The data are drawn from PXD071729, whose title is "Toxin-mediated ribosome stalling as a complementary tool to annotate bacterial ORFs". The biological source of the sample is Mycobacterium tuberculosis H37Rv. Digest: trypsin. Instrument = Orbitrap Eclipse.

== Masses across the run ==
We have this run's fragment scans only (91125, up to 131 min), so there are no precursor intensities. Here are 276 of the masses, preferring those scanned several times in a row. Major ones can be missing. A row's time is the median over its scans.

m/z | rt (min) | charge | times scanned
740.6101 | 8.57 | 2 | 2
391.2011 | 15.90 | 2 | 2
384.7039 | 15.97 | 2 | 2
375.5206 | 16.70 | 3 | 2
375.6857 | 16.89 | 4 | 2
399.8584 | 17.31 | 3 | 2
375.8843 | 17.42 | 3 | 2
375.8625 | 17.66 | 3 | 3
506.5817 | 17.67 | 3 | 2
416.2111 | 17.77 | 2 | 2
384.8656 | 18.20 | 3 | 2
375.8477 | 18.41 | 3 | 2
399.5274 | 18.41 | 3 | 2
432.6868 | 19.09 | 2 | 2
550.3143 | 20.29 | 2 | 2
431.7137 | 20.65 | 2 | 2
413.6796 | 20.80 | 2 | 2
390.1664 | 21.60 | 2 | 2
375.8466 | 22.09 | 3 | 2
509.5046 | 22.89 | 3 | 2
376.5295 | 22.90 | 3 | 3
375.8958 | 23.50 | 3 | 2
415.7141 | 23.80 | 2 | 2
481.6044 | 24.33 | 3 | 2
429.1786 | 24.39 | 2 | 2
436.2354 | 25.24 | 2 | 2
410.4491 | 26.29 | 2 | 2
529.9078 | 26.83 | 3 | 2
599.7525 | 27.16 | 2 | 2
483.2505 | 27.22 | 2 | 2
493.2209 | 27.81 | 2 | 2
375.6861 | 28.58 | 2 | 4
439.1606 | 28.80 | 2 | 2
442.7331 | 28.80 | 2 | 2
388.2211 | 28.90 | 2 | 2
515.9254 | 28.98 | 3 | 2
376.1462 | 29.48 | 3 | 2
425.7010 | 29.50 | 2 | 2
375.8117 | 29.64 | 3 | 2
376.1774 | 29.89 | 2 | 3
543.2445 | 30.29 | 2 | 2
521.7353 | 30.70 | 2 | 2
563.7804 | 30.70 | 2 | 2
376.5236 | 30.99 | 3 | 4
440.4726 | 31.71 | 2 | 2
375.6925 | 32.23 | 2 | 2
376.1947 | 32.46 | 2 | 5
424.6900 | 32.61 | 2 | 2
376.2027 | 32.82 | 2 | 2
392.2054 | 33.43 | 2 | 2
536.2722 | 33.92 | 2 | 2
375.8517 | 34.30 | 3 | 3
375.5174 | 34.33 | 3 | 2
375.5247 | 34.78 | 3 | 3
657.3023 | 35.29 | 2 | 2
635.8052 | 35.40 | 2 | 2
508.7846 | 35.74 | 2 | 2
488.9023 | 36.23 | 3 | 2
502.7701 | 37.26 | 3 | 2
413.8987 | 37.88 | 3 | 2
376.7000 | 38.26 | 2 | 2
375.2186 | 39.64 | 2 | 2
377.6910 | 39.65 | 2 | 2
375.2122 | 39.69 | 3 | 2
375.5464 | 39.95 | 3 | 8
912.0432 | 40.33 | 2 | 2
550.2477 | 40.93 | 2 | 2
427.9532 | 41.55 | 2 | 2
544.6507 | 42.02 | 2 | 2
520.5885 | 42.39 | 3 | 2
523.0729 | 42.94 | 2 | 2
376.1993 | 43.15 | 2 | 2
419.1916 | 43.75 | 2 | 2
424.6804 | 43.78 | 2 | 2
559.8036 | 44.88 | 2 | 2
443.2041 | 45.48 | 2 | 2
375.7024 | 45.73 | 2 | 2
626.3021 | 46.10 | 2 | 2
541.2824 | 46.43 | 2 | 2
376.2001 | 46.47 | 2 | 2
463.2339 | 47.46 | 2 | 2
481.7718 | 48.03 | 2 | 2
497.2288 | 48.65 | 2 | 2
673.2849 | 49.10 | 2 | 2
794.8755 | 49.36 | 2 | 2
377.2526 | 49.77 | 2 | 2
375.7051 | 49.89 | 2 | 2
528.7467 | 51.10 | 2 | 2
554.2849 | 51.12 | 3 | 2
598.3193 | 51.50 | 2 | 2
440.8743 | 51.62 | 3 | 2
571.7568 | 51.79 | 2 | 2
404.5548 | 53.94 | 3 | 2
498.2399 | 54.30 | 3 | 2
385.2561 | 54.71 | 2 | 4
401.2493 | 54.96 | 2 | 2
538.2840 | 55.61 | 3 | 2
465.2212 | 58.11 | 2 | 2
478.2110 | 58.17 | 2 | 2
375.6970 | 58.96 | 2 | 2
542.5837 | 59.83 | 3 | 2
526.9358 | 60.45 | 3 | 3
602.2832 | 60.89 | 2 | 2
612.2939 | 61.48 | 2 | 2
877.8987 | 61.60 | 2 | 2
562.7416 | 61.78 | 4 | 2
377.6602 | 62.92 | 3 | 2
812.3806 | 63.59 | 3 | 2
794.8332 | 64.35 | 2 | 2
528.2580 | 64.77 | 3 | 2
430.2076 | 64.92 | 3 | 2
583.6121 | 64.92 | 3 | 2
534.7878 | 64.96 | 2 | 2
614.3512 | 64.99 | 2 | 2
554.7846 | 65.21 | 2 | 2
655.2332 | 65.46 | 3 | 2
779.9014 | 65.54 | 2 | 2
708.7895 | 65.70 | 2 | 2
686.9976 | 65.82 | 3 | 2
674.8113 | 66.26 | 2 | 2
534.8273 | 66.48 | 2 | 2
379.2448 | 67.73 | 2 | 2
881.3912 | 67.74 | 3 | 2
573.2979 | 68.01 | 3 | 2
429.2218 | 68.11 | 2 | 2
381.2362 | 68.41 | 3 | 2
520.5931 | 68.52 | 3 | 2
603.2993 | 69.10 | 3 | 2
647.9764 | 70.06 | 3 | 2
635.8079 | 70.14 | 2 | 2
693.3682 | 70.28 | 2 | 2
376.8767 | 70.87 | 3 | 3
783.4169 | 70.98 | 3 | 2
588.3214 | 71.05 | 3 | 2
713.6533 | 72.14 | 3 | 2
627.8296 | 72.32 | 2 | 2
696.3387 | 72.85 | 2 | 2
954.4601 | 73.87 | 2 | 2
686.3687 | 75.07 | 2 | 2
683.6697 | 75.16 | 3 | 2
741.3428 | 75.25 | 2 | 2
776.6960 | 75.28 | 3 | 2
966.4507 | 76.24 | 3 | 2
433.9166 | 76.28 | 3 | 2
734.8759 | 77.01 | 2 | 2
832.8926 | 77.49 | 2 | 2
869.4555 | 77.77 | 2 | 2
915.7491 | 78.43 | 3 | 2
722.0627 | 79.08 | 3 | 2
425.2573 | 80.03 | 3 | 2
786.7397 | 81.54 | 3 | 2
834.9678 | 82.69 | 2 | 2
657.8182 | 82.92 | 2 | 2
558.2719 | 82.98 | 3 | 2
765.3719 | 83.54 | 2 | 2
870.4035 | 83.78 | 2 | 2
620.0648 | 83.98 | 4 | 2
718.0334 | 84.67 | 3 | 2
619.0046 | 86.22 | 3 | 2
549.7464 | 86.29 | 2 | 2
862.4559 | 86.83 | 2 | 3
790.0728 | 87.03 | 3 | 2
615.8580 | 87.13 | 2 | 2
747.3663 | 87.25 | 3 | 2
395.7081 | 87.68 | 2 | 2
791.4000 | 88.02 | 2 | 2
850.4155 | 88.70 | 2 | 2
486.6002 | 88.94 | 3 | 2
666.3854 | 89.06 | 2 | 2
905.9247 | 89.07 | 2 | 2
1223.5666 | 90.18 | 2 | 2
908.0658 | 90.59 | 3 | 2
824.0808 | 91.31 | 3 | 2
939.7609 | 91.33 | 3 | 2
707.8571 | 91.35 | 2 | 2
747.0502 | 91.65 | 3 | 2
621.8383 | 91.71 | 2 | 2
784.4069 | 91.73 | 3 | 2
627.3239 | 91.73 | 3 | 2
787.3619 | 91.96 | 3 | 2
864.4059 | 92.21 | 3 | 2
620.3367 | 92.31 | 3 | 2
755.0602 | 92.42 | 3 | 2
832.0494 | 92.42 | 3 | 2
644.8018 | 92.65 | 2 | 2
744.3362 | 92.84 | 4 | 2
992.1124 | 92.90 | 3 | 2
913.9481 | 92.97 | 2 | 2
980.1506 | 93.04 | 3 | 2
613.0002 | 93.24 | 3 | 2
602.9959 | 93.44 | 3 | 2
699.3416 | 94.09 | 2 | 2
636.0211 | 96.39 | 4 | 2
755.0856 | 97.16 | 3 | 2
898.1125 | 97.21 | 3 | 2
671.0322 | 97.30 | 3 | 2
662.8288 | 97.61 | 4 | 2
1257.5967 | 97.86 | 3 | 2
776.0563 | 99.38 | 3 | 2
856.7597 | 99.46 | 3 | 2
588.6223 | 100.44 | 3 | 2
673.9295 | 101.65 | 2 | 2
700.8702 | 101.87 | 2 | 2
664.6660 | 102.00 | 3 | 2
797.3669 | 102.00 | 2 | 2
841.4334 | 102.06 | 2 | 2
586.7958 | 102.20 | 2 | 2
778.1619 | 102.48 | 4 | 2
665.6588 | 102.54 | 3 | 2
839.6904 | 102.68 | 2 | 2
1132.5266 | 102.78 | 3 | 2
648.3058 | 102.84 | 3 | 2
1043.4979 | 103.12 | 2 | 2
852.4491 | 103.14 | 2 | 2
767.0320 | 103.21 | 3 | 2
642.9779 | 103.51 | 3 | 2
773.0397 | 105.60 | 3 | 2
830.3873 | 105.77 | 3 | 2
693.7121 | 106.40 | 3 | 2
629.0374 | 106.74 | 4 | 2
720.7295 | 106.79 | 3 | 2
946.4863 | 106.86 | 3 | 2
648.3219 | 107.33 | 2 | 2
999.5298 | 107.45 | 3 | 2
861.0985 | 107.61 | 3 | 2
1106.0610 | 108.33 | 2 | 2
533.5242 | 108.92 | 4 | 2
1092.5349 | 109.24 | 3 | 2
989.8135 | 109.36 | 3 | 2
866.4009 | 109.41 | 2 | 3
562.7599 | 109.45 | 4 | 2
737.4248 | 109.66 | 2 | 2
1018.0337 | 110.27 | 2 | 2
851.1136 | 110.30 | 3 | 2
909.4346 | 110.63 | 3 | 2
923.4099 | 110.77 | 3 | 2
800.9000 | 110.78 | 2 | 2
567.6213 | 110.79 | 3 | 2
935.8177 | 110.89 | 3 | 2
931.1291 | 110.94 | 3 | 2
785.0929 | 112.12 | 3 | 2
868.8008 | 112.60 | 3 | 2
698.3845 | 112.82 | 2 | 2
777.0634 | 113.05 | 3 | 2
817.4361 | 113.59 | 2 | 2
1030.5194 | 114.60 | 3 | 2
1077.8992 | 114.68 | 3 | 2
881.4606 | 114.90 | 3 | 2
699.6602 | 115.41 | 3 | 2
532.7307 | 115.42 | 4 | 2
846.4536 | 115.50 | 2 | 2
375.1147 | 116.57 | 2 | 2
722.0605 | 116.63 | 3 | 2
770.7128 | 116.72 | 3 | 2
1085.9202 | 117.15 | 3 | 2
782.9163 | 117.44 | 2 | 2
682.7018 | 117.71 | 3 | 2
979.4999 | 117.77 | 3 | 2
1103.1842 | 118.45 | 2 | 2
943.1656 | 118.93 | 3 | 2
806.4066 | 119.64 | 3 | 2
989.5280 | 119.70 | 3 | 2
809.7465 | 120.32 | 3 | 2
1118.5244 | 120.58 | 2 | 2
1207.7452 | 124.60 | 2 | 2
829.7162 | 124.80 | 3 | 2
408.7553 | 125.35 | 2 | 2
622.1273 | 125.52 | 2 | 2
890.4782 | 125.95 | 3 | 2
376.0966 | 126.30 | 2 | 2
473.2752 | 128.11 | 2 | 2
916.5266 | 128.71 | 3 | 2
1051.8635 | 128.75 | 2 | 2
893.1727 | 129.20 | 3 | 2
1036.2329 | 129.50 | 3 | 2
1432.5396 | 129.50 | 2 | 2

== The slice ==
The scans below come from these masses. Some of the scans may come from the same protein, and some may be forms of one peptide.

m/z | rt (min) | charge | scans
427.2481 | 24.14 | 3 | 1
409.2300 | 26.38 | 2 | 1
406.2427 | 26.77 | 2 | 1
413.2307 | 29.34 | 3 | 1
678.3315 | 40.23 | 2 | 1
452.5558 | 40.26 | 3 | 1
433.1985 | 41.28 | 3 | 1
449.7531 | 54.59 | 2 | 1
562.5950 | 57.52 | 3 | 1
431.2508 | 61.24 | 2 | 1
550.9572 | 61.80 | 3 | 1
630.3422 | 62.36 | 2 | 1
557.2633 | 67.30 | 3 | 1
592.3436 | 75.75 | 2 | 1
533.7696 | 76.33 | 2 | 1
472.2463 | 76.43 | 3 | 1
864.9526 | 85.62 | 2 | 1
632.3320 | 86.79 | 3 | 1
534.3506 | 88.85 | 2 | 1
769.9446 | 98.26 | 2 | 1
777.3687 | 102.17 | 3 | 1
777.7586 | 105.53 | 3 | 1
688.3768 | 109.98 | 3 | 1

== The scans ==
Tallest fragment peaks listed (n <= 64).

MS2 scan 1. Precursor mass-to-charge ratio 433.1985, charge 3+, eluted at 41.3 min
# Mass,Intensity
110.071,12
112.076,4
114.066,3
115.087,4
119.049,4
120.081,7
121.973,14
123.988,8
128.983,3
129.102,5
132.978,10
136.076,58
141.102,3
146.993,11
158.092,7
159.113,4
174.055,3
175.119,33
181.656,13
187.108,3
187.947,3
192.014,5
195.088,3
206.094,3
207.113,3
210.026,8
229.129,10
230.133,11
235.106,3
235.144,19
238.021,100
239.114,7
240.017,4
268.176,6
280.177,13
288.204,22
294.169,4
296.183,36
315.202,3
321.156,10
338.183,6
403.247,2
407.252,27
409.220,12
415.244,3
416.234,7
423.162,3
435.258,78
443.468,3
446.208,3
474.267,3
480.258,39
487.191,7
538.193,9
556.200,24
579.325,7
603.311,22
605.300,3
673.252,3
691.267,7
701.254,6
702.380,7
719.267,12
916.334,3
Annotation: 175.119 is y1, 338.183 is y2, 409.220 is y3, 480.258 is y4, 579.325 is y5, 239.114 is b2, 556.200 is b5, 719.267 is b6, 158.092 is y1-NH3, 321.156 is y2-NH3, 423.162 is b4-H2O, 538.193 is b5-H2O, 701.254 is b6-H2O, 691.267 is a6, 110.071 is imm H, 136.076 is imm Y
Candidate sequences:
#1 HTDSDYVAAYR	99%
Protein: ESX-3 secretion system protein EccE3 (eccE3, P9WJE5)

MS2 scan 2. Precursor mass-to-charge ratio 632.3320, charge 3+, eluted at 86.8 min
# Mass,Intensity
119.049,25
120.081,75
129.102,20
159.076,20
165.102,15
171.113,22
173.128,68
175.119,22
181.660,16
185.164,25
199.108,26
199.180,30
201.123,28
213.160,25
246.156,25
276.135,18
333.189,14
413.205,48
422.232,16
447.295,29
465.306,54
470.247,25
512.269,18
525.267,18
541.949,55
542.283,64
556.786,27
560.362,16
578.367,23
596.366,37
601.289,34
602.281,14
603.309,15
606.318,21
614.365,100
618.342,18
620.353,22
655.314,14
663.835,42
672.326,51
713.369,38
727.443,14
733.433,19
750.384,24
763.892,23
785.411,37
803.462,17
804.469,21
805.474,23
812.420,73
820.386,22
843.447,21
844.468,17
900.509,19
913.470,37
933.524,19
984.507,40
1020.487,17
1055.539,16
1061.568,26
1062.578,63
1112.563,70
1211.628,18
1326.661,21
Annotation: 175.119 is y1, 246.156 is y2, 333.189 is y3, 470.247 is y4, 601.289 is y5, 672.326 is y6, 785.411 is y7, 913.470 is y8, 984.507 is y9, 1055.539 is y10, 1112.563 is y11, 556.786 is y11(2+), 1211.628 is y12, 606.318 is y12(2+), 1326.661 is y13, 663.835 is y13(2+), 713.369 is y14(2+), 763.892 is y15(2+), 812.420 is y16(2+), 541.949 is y16(3+), 159.076 is b2, 655.314 is y13-NH3(2+), 413.205 is internal PTVD, 512.269 is internal PTVDV, 542.283 is y16(3+)+i
Candidate sequences:
#1 TGIPTVDVGAAQLAMHSAR	99%
Protein: Probable M18 family aminopeptidase 2 (apeB, P9WHT1)

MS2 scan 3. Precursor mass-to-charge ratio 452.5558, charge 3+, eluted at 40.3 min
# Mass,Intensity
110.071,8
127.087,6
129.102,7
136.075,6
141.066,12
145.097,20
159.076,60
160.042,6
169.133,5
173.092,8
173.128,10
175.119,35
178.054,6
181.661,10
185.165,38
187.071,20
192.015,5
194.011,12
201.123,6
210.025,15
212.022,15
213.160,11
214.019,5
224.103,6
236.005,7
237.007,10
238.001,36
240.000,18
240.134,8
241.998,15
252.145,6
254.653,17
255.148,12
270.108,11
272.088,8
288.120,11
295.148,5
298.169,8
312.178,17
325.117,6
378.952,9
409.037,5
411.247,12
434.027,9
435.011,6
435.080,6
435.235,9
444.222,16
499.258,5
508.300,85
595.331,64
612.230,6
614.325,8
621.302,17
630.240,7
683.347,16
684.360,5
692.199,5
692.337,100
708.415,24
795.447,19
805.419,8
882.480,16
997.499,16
Annotation: 175.119 is y1, 312.178 is y2, 411.247 is y3, 508.300 is y4, 254.653 is y4(2+), 595.331 is y5, 298.169 is y5(2+), 708.415 is y6, 795.447 is y7, 882.480 is y8, 997.499 is y9, 499.258 is y9(2+), 187.071 is b2, 288.120 is b3, 295.148 is y2-NH3, 270.108 is b3-H2O, 630.240 is b7-H2O, 159.076 is a2, 145.097 is internal AT-CO, 173.092 is internal AT, 173.128 is internal SL-CO, 201.123 is internal SL, 110.071 is imm H
Candidate sequences:
#1 DATADSSLSPVHR	99%
Protein: Carboxylesterase/phospholipase LipF (lipF, O06350)

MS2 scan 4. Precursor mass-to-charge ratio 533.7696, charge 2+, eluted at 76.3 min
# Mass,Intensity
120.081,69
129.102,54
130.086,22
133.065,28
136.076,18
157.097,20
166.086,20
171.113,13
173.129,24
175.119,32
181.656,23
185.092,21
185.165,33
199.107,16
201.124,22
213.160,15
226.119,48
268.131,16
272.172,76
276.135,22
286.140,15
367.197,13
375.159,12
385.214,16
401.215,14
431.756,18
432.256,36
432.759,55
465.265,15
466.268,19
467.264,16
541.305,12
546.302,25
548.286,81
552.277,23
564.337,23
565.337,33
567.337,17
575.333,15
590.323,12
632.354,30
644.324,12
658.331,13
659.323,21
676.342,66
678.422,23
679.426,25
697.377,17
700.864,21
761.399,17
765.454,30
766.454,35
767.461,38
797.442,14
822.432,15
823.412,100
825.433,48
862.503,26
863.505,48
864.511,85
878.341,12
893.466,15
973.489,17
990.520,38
Annotation: 175.119 is y1, 272.172 is y2, 401.215 is y3, 548.286 is y4, 676.342 is y5, 823.412 is y6, 658.331 is y5-H2O, 226.119 is b3-H2O, 120.081 is imm F
Candidate sequences:
#1 GSVFQFEPR	99%
Protein: Uncharacterized protein (Rv0311, O07238)

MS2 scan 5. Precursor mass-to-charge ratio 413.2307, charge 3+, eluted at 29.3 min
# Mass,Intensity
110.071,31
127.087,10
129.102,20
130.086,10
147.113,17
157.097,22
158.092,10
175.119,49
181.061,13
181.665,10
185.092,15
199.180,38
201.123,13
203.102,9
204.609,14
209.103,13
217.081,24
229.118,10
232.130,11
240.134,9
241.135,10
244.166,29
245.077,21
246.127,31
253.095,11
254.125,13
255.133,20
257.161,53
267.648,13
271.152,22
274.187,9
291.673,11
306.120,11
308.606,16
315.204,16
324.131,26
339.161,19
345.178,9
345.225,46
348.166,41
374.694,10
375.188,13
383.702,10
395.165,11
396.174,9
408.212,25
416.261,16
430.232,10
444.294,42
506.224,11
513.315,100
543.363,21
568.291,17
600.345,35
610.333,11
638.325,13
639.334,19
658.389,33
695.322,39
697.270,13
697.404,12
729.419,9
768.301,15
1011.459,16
Annotation: 175.119 is y1, 274.187 is y2, 345.225 is y3, 444.294 is y4, 543.363 is y5, 658.389 is y6, 271.152 is b2, 408.212 is b3, 204.609 is b3(2+), 255.133 is b4(2+), 695.322 is b6, 348.166 is b6(2+), 158.092 is y1-NH3, 257.161 is y2-NH3, 254.125 is b2-NH3, 246.127 is b4-H2O(2+), 339.161 is b6-H2O(2+), 110.071 is imm H
Candidate sequences:
#1 NRHTADVVAVR	99%
Protein: Endoribonuclease MazF4 (mazF4, P9WII5)

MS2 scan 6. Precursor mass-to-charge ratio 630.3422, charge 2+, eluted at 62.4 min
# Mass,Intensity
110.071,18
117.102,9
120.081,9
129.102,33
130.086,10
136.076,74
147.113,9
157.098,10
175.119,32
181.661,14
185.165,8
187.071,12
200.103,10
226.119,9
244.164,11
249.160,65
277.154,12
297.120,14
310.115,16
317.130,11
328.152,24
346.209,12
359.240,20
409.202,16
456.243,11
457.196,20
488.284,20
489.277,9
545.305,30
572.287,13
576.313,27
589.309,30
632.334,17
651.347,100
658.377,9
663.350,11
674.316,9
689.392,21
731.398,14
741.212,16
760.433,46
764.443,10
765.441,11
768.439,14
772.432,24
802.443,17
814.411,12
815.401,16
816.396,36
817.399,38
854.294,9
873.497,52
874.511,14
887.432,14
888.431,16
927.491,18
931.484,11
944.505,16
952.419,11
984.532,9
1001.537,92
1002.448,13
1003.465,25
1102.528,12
Annotation: 175.119 is y1, 489.277 is y4, 576.313 is y5, 689.392 is y6, 760.433 is y7, 187.071 is b2
Candidate sequences:
#1 ADAQLAISVNTR via the M+1 peak	90%
Protein: Uncharacterized protein (Rv0311, O07238)

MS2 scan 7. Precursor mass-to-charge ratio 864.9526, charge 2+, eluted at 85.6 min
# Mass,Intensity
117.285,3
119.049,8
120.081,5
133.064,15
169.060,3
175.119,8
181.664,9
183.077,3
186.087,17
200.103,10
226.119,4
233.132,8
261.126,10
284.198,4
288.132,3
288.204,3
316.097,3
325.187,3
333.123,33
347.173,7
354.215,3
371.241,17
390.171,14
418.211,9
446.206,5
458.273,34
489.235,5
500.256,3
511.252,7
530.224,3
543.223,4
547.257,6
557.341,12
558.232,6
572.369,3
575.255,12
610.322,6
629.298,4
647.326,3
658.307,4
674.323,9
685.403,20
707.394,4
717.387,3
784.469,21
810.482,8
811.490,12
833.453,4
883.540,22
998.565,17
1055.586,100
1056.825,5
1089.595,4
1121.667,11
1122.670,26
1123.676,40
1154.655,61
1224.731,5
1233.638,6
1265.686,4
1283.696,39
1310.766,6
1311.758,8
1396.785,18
Annotation: 175.119 is y1, 371.241 is y3, 458.273 is y4, 557.341 is y5, 685.403 is y6, 784.469 is y7, 883.540 is y8, 998.565 is y9, 1055.586 is y10, 1154.655 is y11, 1283.696 is y12, 1396.785 is y13, 186.087 is b2, 333.123 is b3, 446.206 is b4, 575.255 is b5, 674.323 is b6, 354.215 is y3-NH3, 1265.686 is y12-H2O, 169.060 is b2-NH3, 316.097 is b3-NH3, 511.252 is b5-CH4SO, 610.322 is b6-CH4SO, 547.257 is a5, 233.132 is internal M[+15.9949]L-CO, 261.126 is internal M[+15.9949]L, 390.171 is internal M[+15.9949]LE, 489.235 is internal M[+15.9949]LEV
Candidate sequences:
#1 GQM[+15.9949]LEVGDVVQVSPVR	99%
Protein: NLP/P60 family protein (MT1617, Q7D8A9)
Probably mixed in: AQFASTPLTPAAPIVSR, 2+, precursor 863.98. Ions: 200.103 is b2, 347.173 is b3, 418.211 is b4, 810.482 is y8, 1121.667 is y11

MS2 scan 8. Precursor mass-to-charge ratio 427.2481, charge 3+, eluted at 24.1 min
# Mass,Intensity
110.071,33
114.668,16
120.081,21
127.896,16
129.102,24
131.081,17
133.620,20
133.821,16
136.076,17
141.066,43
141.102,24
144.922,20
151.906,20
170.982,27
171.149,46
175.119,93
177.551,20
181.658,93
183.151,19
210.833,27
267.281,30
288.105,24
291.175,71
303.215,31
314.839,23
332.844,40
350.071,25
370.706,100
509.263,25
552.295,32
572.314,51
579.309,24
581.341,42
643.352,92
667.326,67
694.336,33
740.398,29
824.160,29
Annotation: none
Candidate sequences: unknown

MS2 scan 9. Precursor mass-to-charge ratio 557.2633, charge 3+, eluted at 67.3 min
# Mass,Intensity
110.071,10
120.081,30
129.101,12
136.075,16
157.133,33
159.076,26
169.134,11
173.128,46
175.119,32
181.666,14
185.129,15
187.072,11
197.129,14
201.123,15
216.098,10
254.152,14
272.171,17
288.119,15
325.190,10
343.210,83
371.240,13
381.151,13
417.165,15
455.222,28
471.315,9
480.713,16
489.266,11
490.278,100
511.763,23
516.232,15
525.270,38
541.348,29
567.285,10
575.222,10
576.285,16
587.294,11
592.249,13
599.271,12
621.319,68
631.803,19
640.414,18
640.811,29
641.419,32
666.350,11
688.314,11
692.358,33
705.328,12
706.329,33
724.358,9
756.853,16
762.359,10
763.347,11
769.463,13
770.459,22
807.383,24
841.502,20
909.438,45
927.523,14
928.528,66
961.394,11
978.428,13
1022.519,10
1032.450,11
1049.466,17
Annotation: 175.119 is y1, 343.210 is y3, 490.278 is y4, 621.319 is y5, 692.358 is y6, 807.383 is y7, 381.151 is b3, 592.249 is b5, 705.328 is b6, 762.359 is b7, 978.428 is b9, 1049.466 is b10, 575.222 is b5-NH3, 961.394 is b9-NH3, 480.713 is b9-H2O(2+), 1032.450 is b10-NH3, 516.232 is b10-H2O(2+), 216.098 is a2, 288.119 is internal TDA, 325.190 is internal PNI, 110.071 is imm H, 120.081 is imm F
Candidate sequences:
#1 QDHPNIGTDAMFPAR	99%
Protein: Carboxylesterase/phospholipase LipF (lipF, O06350)
Probably mixed in: ALSAEVAVVPR, 2+, precursor 556.33. Ions: 185.129 is b2, 272.171 is y2, 371.240 is y3, 541.348 is y5, 640.414 is y6, 769.463 is y7, 927.523 is y9

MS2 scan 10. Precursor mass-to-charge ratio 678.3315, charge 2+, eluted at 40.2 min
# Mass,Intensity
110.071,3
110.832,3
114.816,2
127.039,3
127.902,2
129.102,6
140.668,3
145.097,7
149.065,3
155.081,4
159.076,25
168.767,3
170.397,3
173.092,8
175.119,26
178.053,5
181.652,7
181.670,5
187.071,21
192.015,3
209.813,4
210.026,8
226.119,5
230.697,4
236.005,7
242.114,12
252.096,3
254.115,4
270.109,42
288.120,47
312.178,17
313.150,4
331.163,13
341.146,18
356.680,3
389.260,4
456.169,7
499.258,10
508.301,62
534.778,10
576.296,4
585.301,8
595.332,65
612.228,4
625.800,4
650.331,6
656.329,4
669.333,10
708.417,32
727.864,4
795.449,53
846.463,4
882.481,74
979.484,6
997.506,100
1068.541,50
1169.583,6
The same neutral mass as scan 3, at another charge and at about the same time. The peaks in common include that scan's y2, y4, y5, y6, y7, y8, y9 and y9(2+).
Annotation: 175.119 is y1, 312.178 is y2, 508.301 is y4, 595.332 is y5, 708.417 is y6, 795.449 is y7, 882.481 is y8, 997.506 is y9, 499.258 is y9(2+), 1068.541 is y10, 534.778 is y10(2+), 1169.583 is y11, 585.301 is y11(2+), 187.071 is b2, 288.120 is b3, 576.296 is y11-H2O(2+), 270.109 is b3-H2O, 341.146 is b4-H2O, 456.169 is b5-H2O, 159.076 is a2, 669.333 is precursor-H2O(2+), 145.097 is internal AT-CO, 155.081 is internal AT-H2O, 173.092 is internal AT, 110.071 is imm H
Candidate sequences:
#1 DATADSSLSPVHR	99%
Protein: Carboxylesterase/phospholipase LipF (lipF, O06350)

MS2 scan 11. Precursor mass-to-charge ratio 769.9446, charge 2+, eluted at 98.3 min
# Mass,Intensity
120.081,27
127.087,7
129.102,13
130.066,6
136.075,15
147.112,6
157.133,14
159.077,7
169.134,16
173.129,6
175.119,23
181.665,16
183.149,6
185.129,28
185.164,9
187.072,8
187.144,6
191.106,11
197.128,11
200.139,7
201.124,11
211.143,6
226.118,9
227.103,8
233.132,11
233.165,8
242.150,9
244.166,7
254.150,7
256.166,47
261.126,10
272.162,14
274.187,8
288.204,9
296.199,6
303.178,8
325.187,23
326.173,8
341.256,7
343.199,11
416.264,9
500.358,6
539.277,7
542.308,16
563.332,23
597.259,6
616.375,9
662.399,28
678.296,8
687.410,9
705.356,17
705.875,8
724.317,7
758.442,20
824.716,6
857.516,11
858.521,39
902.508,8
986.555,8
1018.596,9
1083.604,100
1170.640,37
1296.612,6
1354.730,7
Annotation: 147.112 is y1, 616.375 is y6, 687.410 is y7, 758.442 is y8, 857.516 is y9, 986.555 is y10, 1083.604 is y11, 542.308 is y11(2+), 1170.640 is y12, 185.129 is b2, 256.166 is b3, 129.102 is y1-H2O, 157.133 is a2, 242.150 is internal VAA, 254.150 is internal ALS-H2O, 272.162 is internal ALS, 326.173 is internal PEV, 343.199 is internal AALS
Candidate sequences:
#1 IAALSPEVAAAVEGLK	99%
Protein: Uncharacterized GMC-type oxidoreductase Rv0492c (Rv0492c, P9WMV7)

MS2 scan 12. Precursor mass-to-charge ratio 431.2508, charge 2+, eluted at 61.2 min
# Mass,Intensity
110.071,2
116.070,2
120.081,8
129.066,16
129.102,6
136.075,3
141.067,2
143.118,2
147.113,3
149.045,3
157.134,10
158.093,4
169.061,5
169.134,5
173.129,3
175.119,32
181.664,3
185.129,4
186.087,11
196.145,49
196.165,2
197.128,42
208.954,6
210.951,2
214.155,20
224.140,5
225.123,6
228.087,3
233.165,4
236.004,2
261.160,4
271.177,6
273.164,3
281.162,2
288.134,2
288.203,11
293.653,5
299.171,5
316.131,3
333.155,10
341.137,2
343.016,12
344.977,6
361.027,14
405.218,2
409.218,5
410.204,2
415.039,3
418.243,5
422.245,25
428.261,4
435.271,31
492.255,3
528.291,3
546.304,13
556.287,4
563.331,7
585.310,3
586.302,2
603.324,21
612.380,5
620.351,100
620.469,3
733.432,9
Annotation: 175.119 is y1, 288.203 is y2, 435.271 is y3, 563.331 is y4, 620.351 is y5, 733.432 is y6, 299.171 is b3, 158.093 is y1-NH3, 418.243 is y3-NH3, 546.304 is y4-NH3, 603.324 is y5-NH3, 224.140 is b2-H2O, 225.123 is b2-NH3, 281.162 is b3-H2O, 409.218 is b4-H2O, 410.204 is b4-NH3, 556.287 is b5-H2O, 214.155 is a2, 271.177 is a3, 422.245 is precursor-H2O(2+), 186.087 is internal GQ, 233.165 is internal FI-CO, 261.160 is internal FI, 333.155 is internal GQF, 120.081 is imm F
Candidate sequences:
#1 QIGQFIR	99%
Protein: Carboxylesterase/phospholipase LipF (lipF, O06350)

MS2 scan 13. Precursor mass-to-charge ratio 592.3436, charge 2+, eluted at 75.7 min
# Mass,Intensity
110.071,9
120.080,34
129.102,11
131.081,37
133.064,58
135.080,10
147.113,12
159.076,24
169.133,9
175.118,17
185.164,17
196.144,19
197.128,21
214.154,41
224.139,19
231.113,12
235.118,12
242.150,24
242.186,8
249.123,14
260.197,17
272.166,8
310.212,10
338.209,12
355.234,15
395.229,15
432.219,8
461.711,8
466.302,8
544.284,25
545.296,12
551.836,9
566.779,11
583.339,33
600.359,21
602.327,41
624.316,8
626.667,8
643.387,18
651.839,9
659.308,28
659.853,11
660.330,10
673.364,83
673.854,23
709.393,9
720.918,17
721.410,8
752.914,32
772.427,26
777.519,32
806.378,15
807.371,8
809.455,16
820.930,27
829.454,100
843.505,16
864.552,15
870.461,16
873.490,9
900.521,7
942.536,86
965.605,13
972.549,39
Annotation: 175.118 is y1, 432.219 is y4, 545.296 is y5, 602.327 is y6, 673.364 is y7, 772.427 is y8, 829.454 is y9, 942.536 is y10, 242.150 is b2, 355.234 is b3, 224.139 is b2-H2O, 338.209 is b3-NH3, 395.229 is b4-NH3, 214.154 is a2, 583.339 is precursor-H2O(2+)
Candidate sequences:
#1 QLIGVAGLGAER	99%
Protein: Uncharacterized protein (Rv0311, O07238)

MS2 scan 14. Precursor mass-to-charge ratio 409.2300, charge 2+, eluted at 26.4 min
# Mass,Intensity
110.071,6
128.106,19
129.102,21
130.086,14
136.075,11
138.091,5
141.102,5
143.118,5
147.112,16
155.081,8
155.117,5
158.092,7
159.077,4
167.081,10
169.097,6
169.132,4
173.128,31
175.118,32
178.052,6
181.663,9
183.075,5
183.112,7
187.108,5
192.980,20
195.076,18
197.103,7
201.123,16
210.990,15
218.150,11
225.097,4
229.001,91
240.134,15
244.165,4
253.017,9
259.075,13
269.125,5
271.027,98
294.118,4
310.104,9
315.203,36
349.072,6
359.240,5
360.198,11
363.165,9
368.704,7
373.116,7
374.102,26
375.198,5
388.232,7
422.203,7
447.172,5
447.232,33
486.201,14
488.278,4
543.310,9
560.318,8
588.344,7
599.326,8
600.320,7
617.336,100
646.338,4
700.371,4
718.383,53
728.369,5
Annotation: 175.118 is y1, 360.198 is y3, 447.232 is y4, 560.318 is y5, 617.336 is y6, 718.383 is y7, 201.123 is b2, 158.092 is y1-NH3, 599.326 is y6-H2O, 700.371 is y7-H2O, 183.112 is b2-H2O, 240.134 is b3-H2O, 173.128 is a2
Candidate sequences:
#1 VTGLSGQR	99%
Protein: Conserved protein (Rv2114, O33249)

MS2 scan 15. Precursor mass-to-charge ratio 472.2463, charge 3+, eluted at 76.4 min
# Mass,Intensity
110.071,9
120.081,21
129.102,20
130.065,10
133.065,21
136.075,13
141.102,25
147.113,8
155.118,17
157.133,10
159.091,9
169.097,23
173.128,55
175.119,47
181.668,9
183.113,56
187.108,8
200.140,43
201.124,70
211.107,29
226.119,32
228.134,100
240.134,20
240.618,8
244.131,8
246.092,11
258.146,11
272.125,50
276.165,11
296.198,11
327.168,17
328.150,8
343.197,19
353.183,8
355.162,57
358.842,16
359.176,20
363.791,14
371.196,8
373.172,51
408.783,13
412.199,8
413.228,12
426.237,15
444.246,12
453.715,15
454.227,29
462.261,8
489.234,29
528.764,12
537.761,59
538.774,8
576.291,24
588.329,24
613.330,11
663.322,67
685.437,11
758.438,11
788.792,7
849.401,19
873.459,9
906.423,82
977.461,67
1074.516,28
Annotation: 175.119 is y1, 276.165 is y2, 413.228 is y3, 576.291 is y4, 663.322 is y5, 849.401 is y6, 906.423 is y7, 453.715 is y7(2+), 977.461 is y8, 489.234 is y8(2+), 1074.516 is y9, 537.761 is y9(2+), 358.842 is y9(3+), 228.134 is b2, 211.107 is b2-NH3, 200.140 is a2, 141.102 is internal PA-CO, 169.097 is internal PA, 226.119 is internal PAG, 412.199 is internal PAGW, 110.071 is imm H, 136.075 is imm Y, 159.091 is imm W, 359.176 is y9(3+)+i
Candidate sequences:
#1 LNLPAGWSYHTR	99%
Protein: Conserved protein (Rv2114, O33249)

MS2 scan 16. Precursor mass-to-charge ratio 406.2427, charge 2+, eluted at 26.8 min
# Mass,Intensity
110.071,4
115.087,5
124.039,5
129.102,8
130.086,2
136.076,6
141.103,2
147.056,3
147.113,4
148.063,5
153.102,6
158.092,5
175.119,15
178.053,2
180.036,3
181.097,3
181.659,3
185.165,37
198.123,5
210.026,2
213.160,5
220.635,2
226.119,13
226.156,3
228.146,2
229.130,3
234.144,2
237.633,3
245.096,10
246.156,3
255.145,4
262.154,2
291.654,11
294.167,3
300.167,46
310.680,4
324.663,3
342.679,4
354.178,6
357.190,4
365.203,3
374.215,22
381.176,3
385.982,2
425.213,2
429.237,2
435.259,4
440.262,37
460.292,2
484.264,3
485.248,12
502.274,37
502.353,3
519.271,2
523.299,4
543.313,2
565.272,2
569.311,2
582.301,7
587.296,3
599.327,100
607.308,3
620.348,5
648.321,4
Annotation: 175.119 is y1, 246.156 is y2, 374.215 is y3, 502.274 is y4, 599.327 is y5, 300.167 is y5(2+), 213.160 is b2, 158.092 is y1-NH3, 228.146 is y2-H2O, 229.130 is y2-NH3, 357.190 is y3-NH3, 484.264 is y4-H2O, 485.248 is y4-NH3, 582.301 is y5-NH3, 291.654 is y5-NH3(2+), 185.165 is a2, 198.123 is internal PQ-CO, 226.119 is internal PQ, 354.178 is internal PQQ, 425.213 is internal PQQA
Candidate sequences:
#1 VLPQQAR	99%
Protein: NLP/P60 family protein (MT1617, Q7D8A9)

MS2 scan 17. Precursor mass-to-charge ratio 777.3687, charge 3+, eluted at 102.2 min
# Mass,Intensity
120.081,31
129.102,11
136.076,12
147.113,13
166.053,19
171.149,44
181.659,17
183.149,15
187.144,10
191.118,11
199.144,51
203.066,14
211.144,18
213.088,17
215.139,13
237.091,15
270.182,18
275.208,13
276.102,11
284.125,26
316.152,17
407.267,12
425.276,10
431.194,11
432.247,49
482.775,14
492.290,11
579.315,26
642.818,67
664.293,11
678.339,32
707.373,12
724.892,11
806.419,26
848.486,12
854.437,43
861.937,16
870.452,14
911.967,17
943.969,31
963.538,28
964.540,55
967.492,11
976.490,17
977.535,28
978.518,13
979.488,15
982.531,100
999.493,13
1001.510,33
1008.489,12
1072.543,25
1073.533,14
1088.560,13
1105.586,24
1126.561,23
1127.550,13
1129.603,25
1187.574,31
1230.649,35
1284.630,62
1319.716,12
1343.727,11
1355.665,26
Annotation: none
Candidate sequences: unknown
Several fragments fit a peptide of similar m/z: VVAPDAFFQFPTSK, 2+, precursor 777.40. Ions: 147.113 is y1, 199.144 is b2, 270.182 is b3, 432.247 is y4, 579.315 is y5, 707.373 is y6, 854.437 is y7, 1001.510 is y8, 1072.543 is y9, 1187.574 is y10, 1284.630 is y11, 1355.665 is y12

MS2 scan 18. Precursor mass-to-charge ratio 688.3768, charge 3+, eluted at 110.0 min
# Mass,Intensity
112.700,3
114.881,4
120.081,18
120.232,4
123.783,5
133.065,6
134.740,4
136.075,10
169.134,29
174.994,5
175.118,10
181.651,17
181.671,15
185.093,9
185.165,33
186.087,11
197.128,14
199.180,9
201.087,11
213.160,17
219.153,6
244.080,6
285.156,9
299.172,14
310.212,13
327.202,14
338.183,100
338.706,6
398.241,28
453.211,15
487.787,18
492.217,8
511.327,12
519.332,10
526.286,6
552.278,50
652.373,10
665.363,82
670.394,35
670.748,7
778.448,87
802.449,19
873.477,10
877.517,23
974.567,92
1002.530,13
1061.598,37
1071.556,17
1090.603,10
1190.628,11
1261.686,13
Annotation: 175.118 is y1, 338.183 is y2, 453.211 is y3, 552.278 is y4, 665.363 is y5, 778.448 is y6, 877.517 is y7, 974.567 is y8, 487.787 is y8(2+), 1061.598 is y9, 1190.628 is y10, 1261.686 is y11, 213.160 is b2, 327.202 is b3, 398.241 is b4, 511.327 is b5, 802.449 is b8, 873.477 is b9, 1002.530 is b10, 1071.556 is b11-H2O, 185.165 is a2, 169.134 is internal PV-CO, 185.093 is internal SP, 186.087 is internal NA, 197.128 is internal PV, 201.087 is internal AE, 285.156 is internal VNA, 299.172 is internal NAL, 310.212 is internal PVL, 120.081 is imm F, 136.075 is imm Y
Candidate sequences:
#1 IVNALSGFAESPVLIVDYR	99%
Protein: Carboxylesterase/phospholipase LipF (lipF, O06350)

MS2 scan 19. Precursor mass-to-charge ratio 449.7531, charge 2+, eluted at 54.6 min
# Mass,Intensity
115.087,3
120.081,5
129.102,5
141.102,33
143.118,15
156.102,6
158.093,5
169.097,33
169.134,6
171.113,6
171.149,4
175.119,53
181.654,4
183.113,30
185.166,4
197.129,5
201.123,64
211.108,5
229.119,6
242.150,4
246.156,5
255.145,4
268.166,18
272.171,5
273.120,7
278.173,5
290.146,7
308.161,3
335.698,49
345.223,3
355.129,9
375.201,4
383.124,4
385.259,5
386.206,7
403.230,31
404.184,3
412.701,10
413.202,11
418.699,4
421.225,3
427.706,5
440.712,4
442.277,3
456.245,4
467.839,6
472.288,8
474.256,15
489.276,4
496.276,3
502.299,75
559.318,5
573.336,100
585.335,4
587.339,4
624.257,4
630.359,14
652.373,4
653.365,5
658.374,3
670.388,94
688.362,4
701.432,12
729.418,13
Annotation: 175.119 is y1, 290.146 is y2, 403.230 is y3, 502.299 is y4, 573.336 is y5, 670.388 is y6, 335.698 is y6(2+), 229.119 is b2, 496.276 is b5, 158.093 is y1-NH3, 273.120 is y2-NH3, 386.206 is y3-NH3, 652.373 is y6-H2O, 653.365 is y6-NH3, 211.108 is b2-H2O, 308.161 is b3-H2O, 201.123 is a2, 141.102 is internal PA-CO, 143.118 is internal AV-CO, 169.097 is internal PA, 169.134 is internal VP-CO, 171.113 is internal AV, 197.129 is internal VP, 268.166 is internal VPA
Candidate sequences:
#1 EVPAVLDR	99%
Protein: Beta-hexosaminidase LpqI (lpqI, L7N6B0)

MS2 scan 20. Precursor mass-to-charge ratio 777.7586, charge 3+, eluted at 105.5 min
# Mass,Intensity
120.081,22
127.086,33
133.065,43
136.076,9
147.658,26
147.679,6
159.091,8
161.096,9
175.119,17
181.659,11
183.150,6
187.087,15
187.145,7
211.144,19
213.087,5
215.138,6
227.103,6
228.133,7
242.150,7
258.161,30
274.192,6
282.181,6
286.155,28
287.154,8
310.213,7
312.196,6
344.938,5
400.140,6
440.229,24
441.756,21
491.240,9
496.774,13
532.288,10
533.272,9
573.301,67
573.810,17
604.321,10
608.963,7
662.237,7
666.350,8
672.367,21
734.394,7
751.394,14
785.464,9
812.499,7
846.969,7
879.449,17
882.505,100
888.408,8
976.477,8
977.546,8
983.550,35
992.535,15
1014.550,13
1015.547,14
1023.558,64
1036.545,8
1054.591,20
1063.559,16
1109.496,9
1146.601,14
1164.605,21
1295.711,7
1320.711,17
Annotation: 175.119 is y1, 573.301 is y5, 287.154 is y5(2+), 672.367 is y6, 785.464 is y7, 882.505 is y8, 441.756 is y8(2+), 983.550 is y9, 1054.591 is y10, 846.969 is y15(2+), 1023.558 is y19(2+), 286.155 is b2, 440.229 is b4, 1036.545 is b9, 1164.605 is b10, 1014.550 is y19-H2O(2+), 1146.601 is b10-H2O, 666.350 is b12-NH3(2+), 258.161 is a2, 183.150 is internal PL-CO, 211.144 is internal PL, 227.103 is internal PE, 242.150 is internal QL, 310.213 is internal PLV, 491.240 is internal PGQAH, 604.321 is internal PGQAHL, 120.081 is imm F, 159.091 is imm W
Candidate sequences:
#1 VWPGQAHLFQLATPLVPEATR	99%
Protein: Carboxylesterase/phospholipase LipF (lipF, O06350)

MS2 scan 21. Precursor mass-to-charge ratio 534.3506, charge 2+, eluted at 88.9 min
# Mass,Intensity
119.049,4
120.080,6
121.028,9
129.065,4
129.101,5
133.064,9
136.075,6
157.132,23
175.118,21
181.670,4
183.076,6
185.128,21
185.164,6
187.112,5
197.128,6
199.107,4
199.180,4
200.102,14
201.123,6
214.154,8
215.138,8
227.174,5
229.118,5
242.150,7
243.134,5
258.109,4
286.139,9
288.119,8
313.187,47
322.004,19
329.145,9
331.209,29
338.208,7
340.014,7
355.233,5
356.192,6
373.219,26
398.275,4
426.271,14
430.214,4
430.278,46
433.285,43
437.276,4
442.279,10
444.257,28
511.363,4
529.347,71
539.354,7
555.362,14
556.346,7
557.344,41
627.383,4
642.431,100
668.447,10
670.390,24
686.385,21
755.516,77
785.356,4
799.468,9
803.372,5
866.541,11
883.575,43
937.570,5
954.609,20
Annotation: 175.118 is y1, 331.209 is y3, 430.278 is y4, 529.347 is y5, 642.431 is y6, 755.516 is y7, 883.575 is y8, 954.609 is y9, 185.128 is b2, 313.187 is b3, 426.271 is b4, 539.354 is b5, 866.541 is y8-NH3, 157.132 is a2, 398.275 is a4, 511.363 is a5, 199.180 is internal LL-CO, 214.154 is internal QL-CO, 227.174 is internal LL, 242.150 is internal QL, 355.233 is internal QLL
Candidate sequences:
#1 LAQLLVVGVR	99%
Protein: Beta-hexosaminidase LpqI (lpqI, L7N6B0)
Probably mixed in: AQEIMTELEIAPTR, 3+, precursor 534.61. Ions: 200.102 is b2, 329.145 is b3, 373.219 is y3, 444.257 is y4, 557.344 is y5, 686.385 is y6, 799.468 is y7

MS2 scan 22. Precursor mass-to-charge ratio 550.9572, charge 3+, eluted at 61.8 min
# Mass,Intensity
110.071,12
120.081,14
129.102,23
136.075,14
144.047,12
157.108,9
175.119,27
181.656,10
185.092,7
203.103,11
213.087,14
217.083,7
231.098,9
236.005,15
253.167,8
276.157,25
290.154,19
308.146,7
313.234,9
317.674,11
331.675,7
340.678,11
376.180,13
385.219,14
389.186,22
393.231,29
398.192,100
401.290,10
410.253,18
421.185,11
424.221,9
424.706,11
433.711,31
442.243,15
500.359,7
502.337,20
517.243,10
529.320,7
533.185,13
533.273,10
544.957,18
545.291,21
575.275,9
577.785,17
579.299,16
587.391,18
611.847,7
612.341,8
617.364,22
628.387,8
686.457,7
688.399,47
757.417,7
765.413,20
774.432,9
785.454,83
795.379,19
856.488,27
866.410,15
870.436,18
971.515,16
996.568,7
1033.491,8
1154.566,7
Annotation: 175.119 is y1, 502.337 is y4, 617.364 is y5, 688.399 is y6, 785.454 is y7, 393.231 is y7(2+), 856.488 is y8, 971.515 is y9, 385.219 is b3, 442.243 is b4, 579.299 is b5, 290.154 is b5(2+), 340.678 is b6(2+), 795.379 is b7, 398.192 is b7(2+), 866.410 is b8, 433.711 is b8(2+), 575.275 is b11(2+), 157.108 is y1-H2O, 253.167 is b2-NH3, 331.675 is b6-H2O(2+), 389.186 is b7-H2O(2+), 424.706 is b8-H2O(2+), 544.957 is precursor-H2O(3+), 545.291 is precursor-NH3(3+), 217.083 is internal TD, 110.071 is imm H
Candidate sequences:
#1 RLDGHTDAPADLLTR	99%
Protein: ESX-3 secretion system protein EccE3 (eccE3, P9WJE5)

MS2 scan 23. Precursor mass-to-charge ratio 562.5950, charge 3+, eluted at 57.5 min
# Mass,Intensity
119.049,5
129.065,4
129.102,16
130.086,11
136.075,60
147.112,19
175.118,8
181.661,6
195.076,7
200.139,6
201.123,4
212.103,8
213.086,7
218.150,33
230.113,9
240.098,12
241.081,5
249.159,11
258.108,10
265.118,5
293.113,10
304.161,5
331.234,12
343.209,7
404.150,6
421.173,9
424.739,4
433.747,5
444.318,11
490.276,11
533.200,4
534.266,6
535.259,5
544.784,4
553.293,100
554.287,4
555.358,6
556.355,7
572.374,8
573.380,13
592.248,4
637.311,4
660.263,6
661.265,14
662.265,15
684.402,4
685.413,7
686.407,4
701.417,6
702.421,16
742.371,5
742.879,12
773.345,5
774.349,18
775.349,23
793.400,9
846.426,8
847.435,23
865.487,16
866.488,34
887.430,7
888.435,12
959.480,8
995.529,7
Against scan 9, this peptide measures about 16.00 Da heavier. The peaks in common include that scan's b5, y1, y3 and y4. Moved by the same mass: scan 9's y5 to 637.311.
Annotation: 175.118 is y1, 343.209 is y3, 490.276 is y4, 637.311 is y5, 592.248 is b5
Candidate sequences:
#1 QDHPNIGTDAM[+15.9949]FPAR	90%
Protein: Carboxylesterase/phospholipase LipF (lipF, O06350)
Probably mixed in: QEYEQLIAK, 2+, precursor 561.30. Ions: 147.112 is y1, 218.150 is y2, 258.108 is b2, 331.234 is y3, 421.173 is b3, 444.318 is y4, 572.374 is y5, 701.417 is y6

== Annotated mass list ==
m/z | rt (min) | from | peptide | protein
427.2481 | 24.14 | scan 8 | unknown | -
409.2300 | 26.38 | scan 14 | VTGLSGQR | Conserved protein (O33249)
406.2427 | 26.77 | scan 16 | VLPQQAR | NLP/P60 family protein (Q7D8A9)
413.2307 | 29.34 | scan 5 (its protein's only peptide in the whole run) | NRHTADVVAVR | mazF4 (rests on one peptide)
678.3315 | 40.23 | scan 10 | DATADSSLSPVHR | lipF
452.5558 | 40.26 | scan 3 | DATADSSLSPVHR | lipF
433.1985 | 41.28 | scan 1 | HTDSDYVAAYR | eccE3
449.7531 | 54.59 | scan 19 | EVPAVLDR | lpqI
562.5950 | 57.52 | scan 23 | QDHPNIGTDAM[+15.9949]FPAR | lipF
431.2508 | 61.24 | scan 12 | QIGQFIR | lipF
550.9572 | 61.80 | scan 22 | RLDGHTDAPADLLTR | eccE3
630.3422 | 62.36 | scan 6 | ADAQLAISVNTR via the M+1 peak | Uncharacterized protein (O07238)
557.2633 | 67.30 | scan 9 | QDHPNIGTDAMFPAR | lipF
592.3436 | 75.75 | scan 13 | QLIGVAGLGAER | Uncharacterized protein (O07238)
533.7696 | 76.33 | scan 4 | GSVFQFEPR | Uncharacterized protein (O07238)
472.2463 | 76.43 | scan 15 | LNLPAGWSYHTR | Conserved protein (O33249)
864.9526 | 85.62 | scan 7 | GQM[+15.9949]LEVGDVVQVSPVR | NLP/P60 family protein (Q7D8A9)
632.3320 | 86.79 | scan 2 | TGIPTVDVGAAQLAMHSAR | apeB
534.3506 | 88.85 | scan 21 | LAQLLVVGVR | lpqI
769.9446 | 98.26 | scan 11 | IAALSPEVAAAVEGLK | Rv0492c
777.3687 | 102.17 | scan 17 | unknown | -
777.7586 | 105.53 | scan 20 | VWPGQAHLFQLATPLVPEATR | lipF
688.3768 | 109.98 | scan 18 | IVNALSGFAESPVLIVDYR | lipF

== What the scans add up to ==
- Scans 1 and 22: 2 peptides of ESX-3 secretion system protein EccE3 (eccE3, P9WJE5). These scans cover residues 203-213 and 295-309 of its 331 residues.
- Scans 3, 9, 10, 12, 18, 20 and 23: 5 peptides of Carboxylesterase/phospholipase LipF (lipF, O06350). These scans cover residues 131-149, 224-238, 309-329 and 333-352 of its 373 residues.
- Scans 4, 6 and 13: 3 peptides of Uncharacterized protein (Rv0311, O07238). These scans cover residues 259-282 and 393-401 of its 409 residues.
- Scans 7 and 16: 2 peptides of NLP/P60 family protein (MT1617, Q7D8A9). These scans cover residues 131-137 and 159-174 of its 249 residues.
- Scans 14 and 15: 2 peptides of Conserved protein (Rv2114, O33249). These scans cover residues 7-14 and 165-176 of its 207 residues.
- Scans 19 and 21: 2 peptides of Beta-hexosaminidase LpqI (lpqI, L7N6B0). These scans cover residues 65-74 and 347-354 of its 388 residues.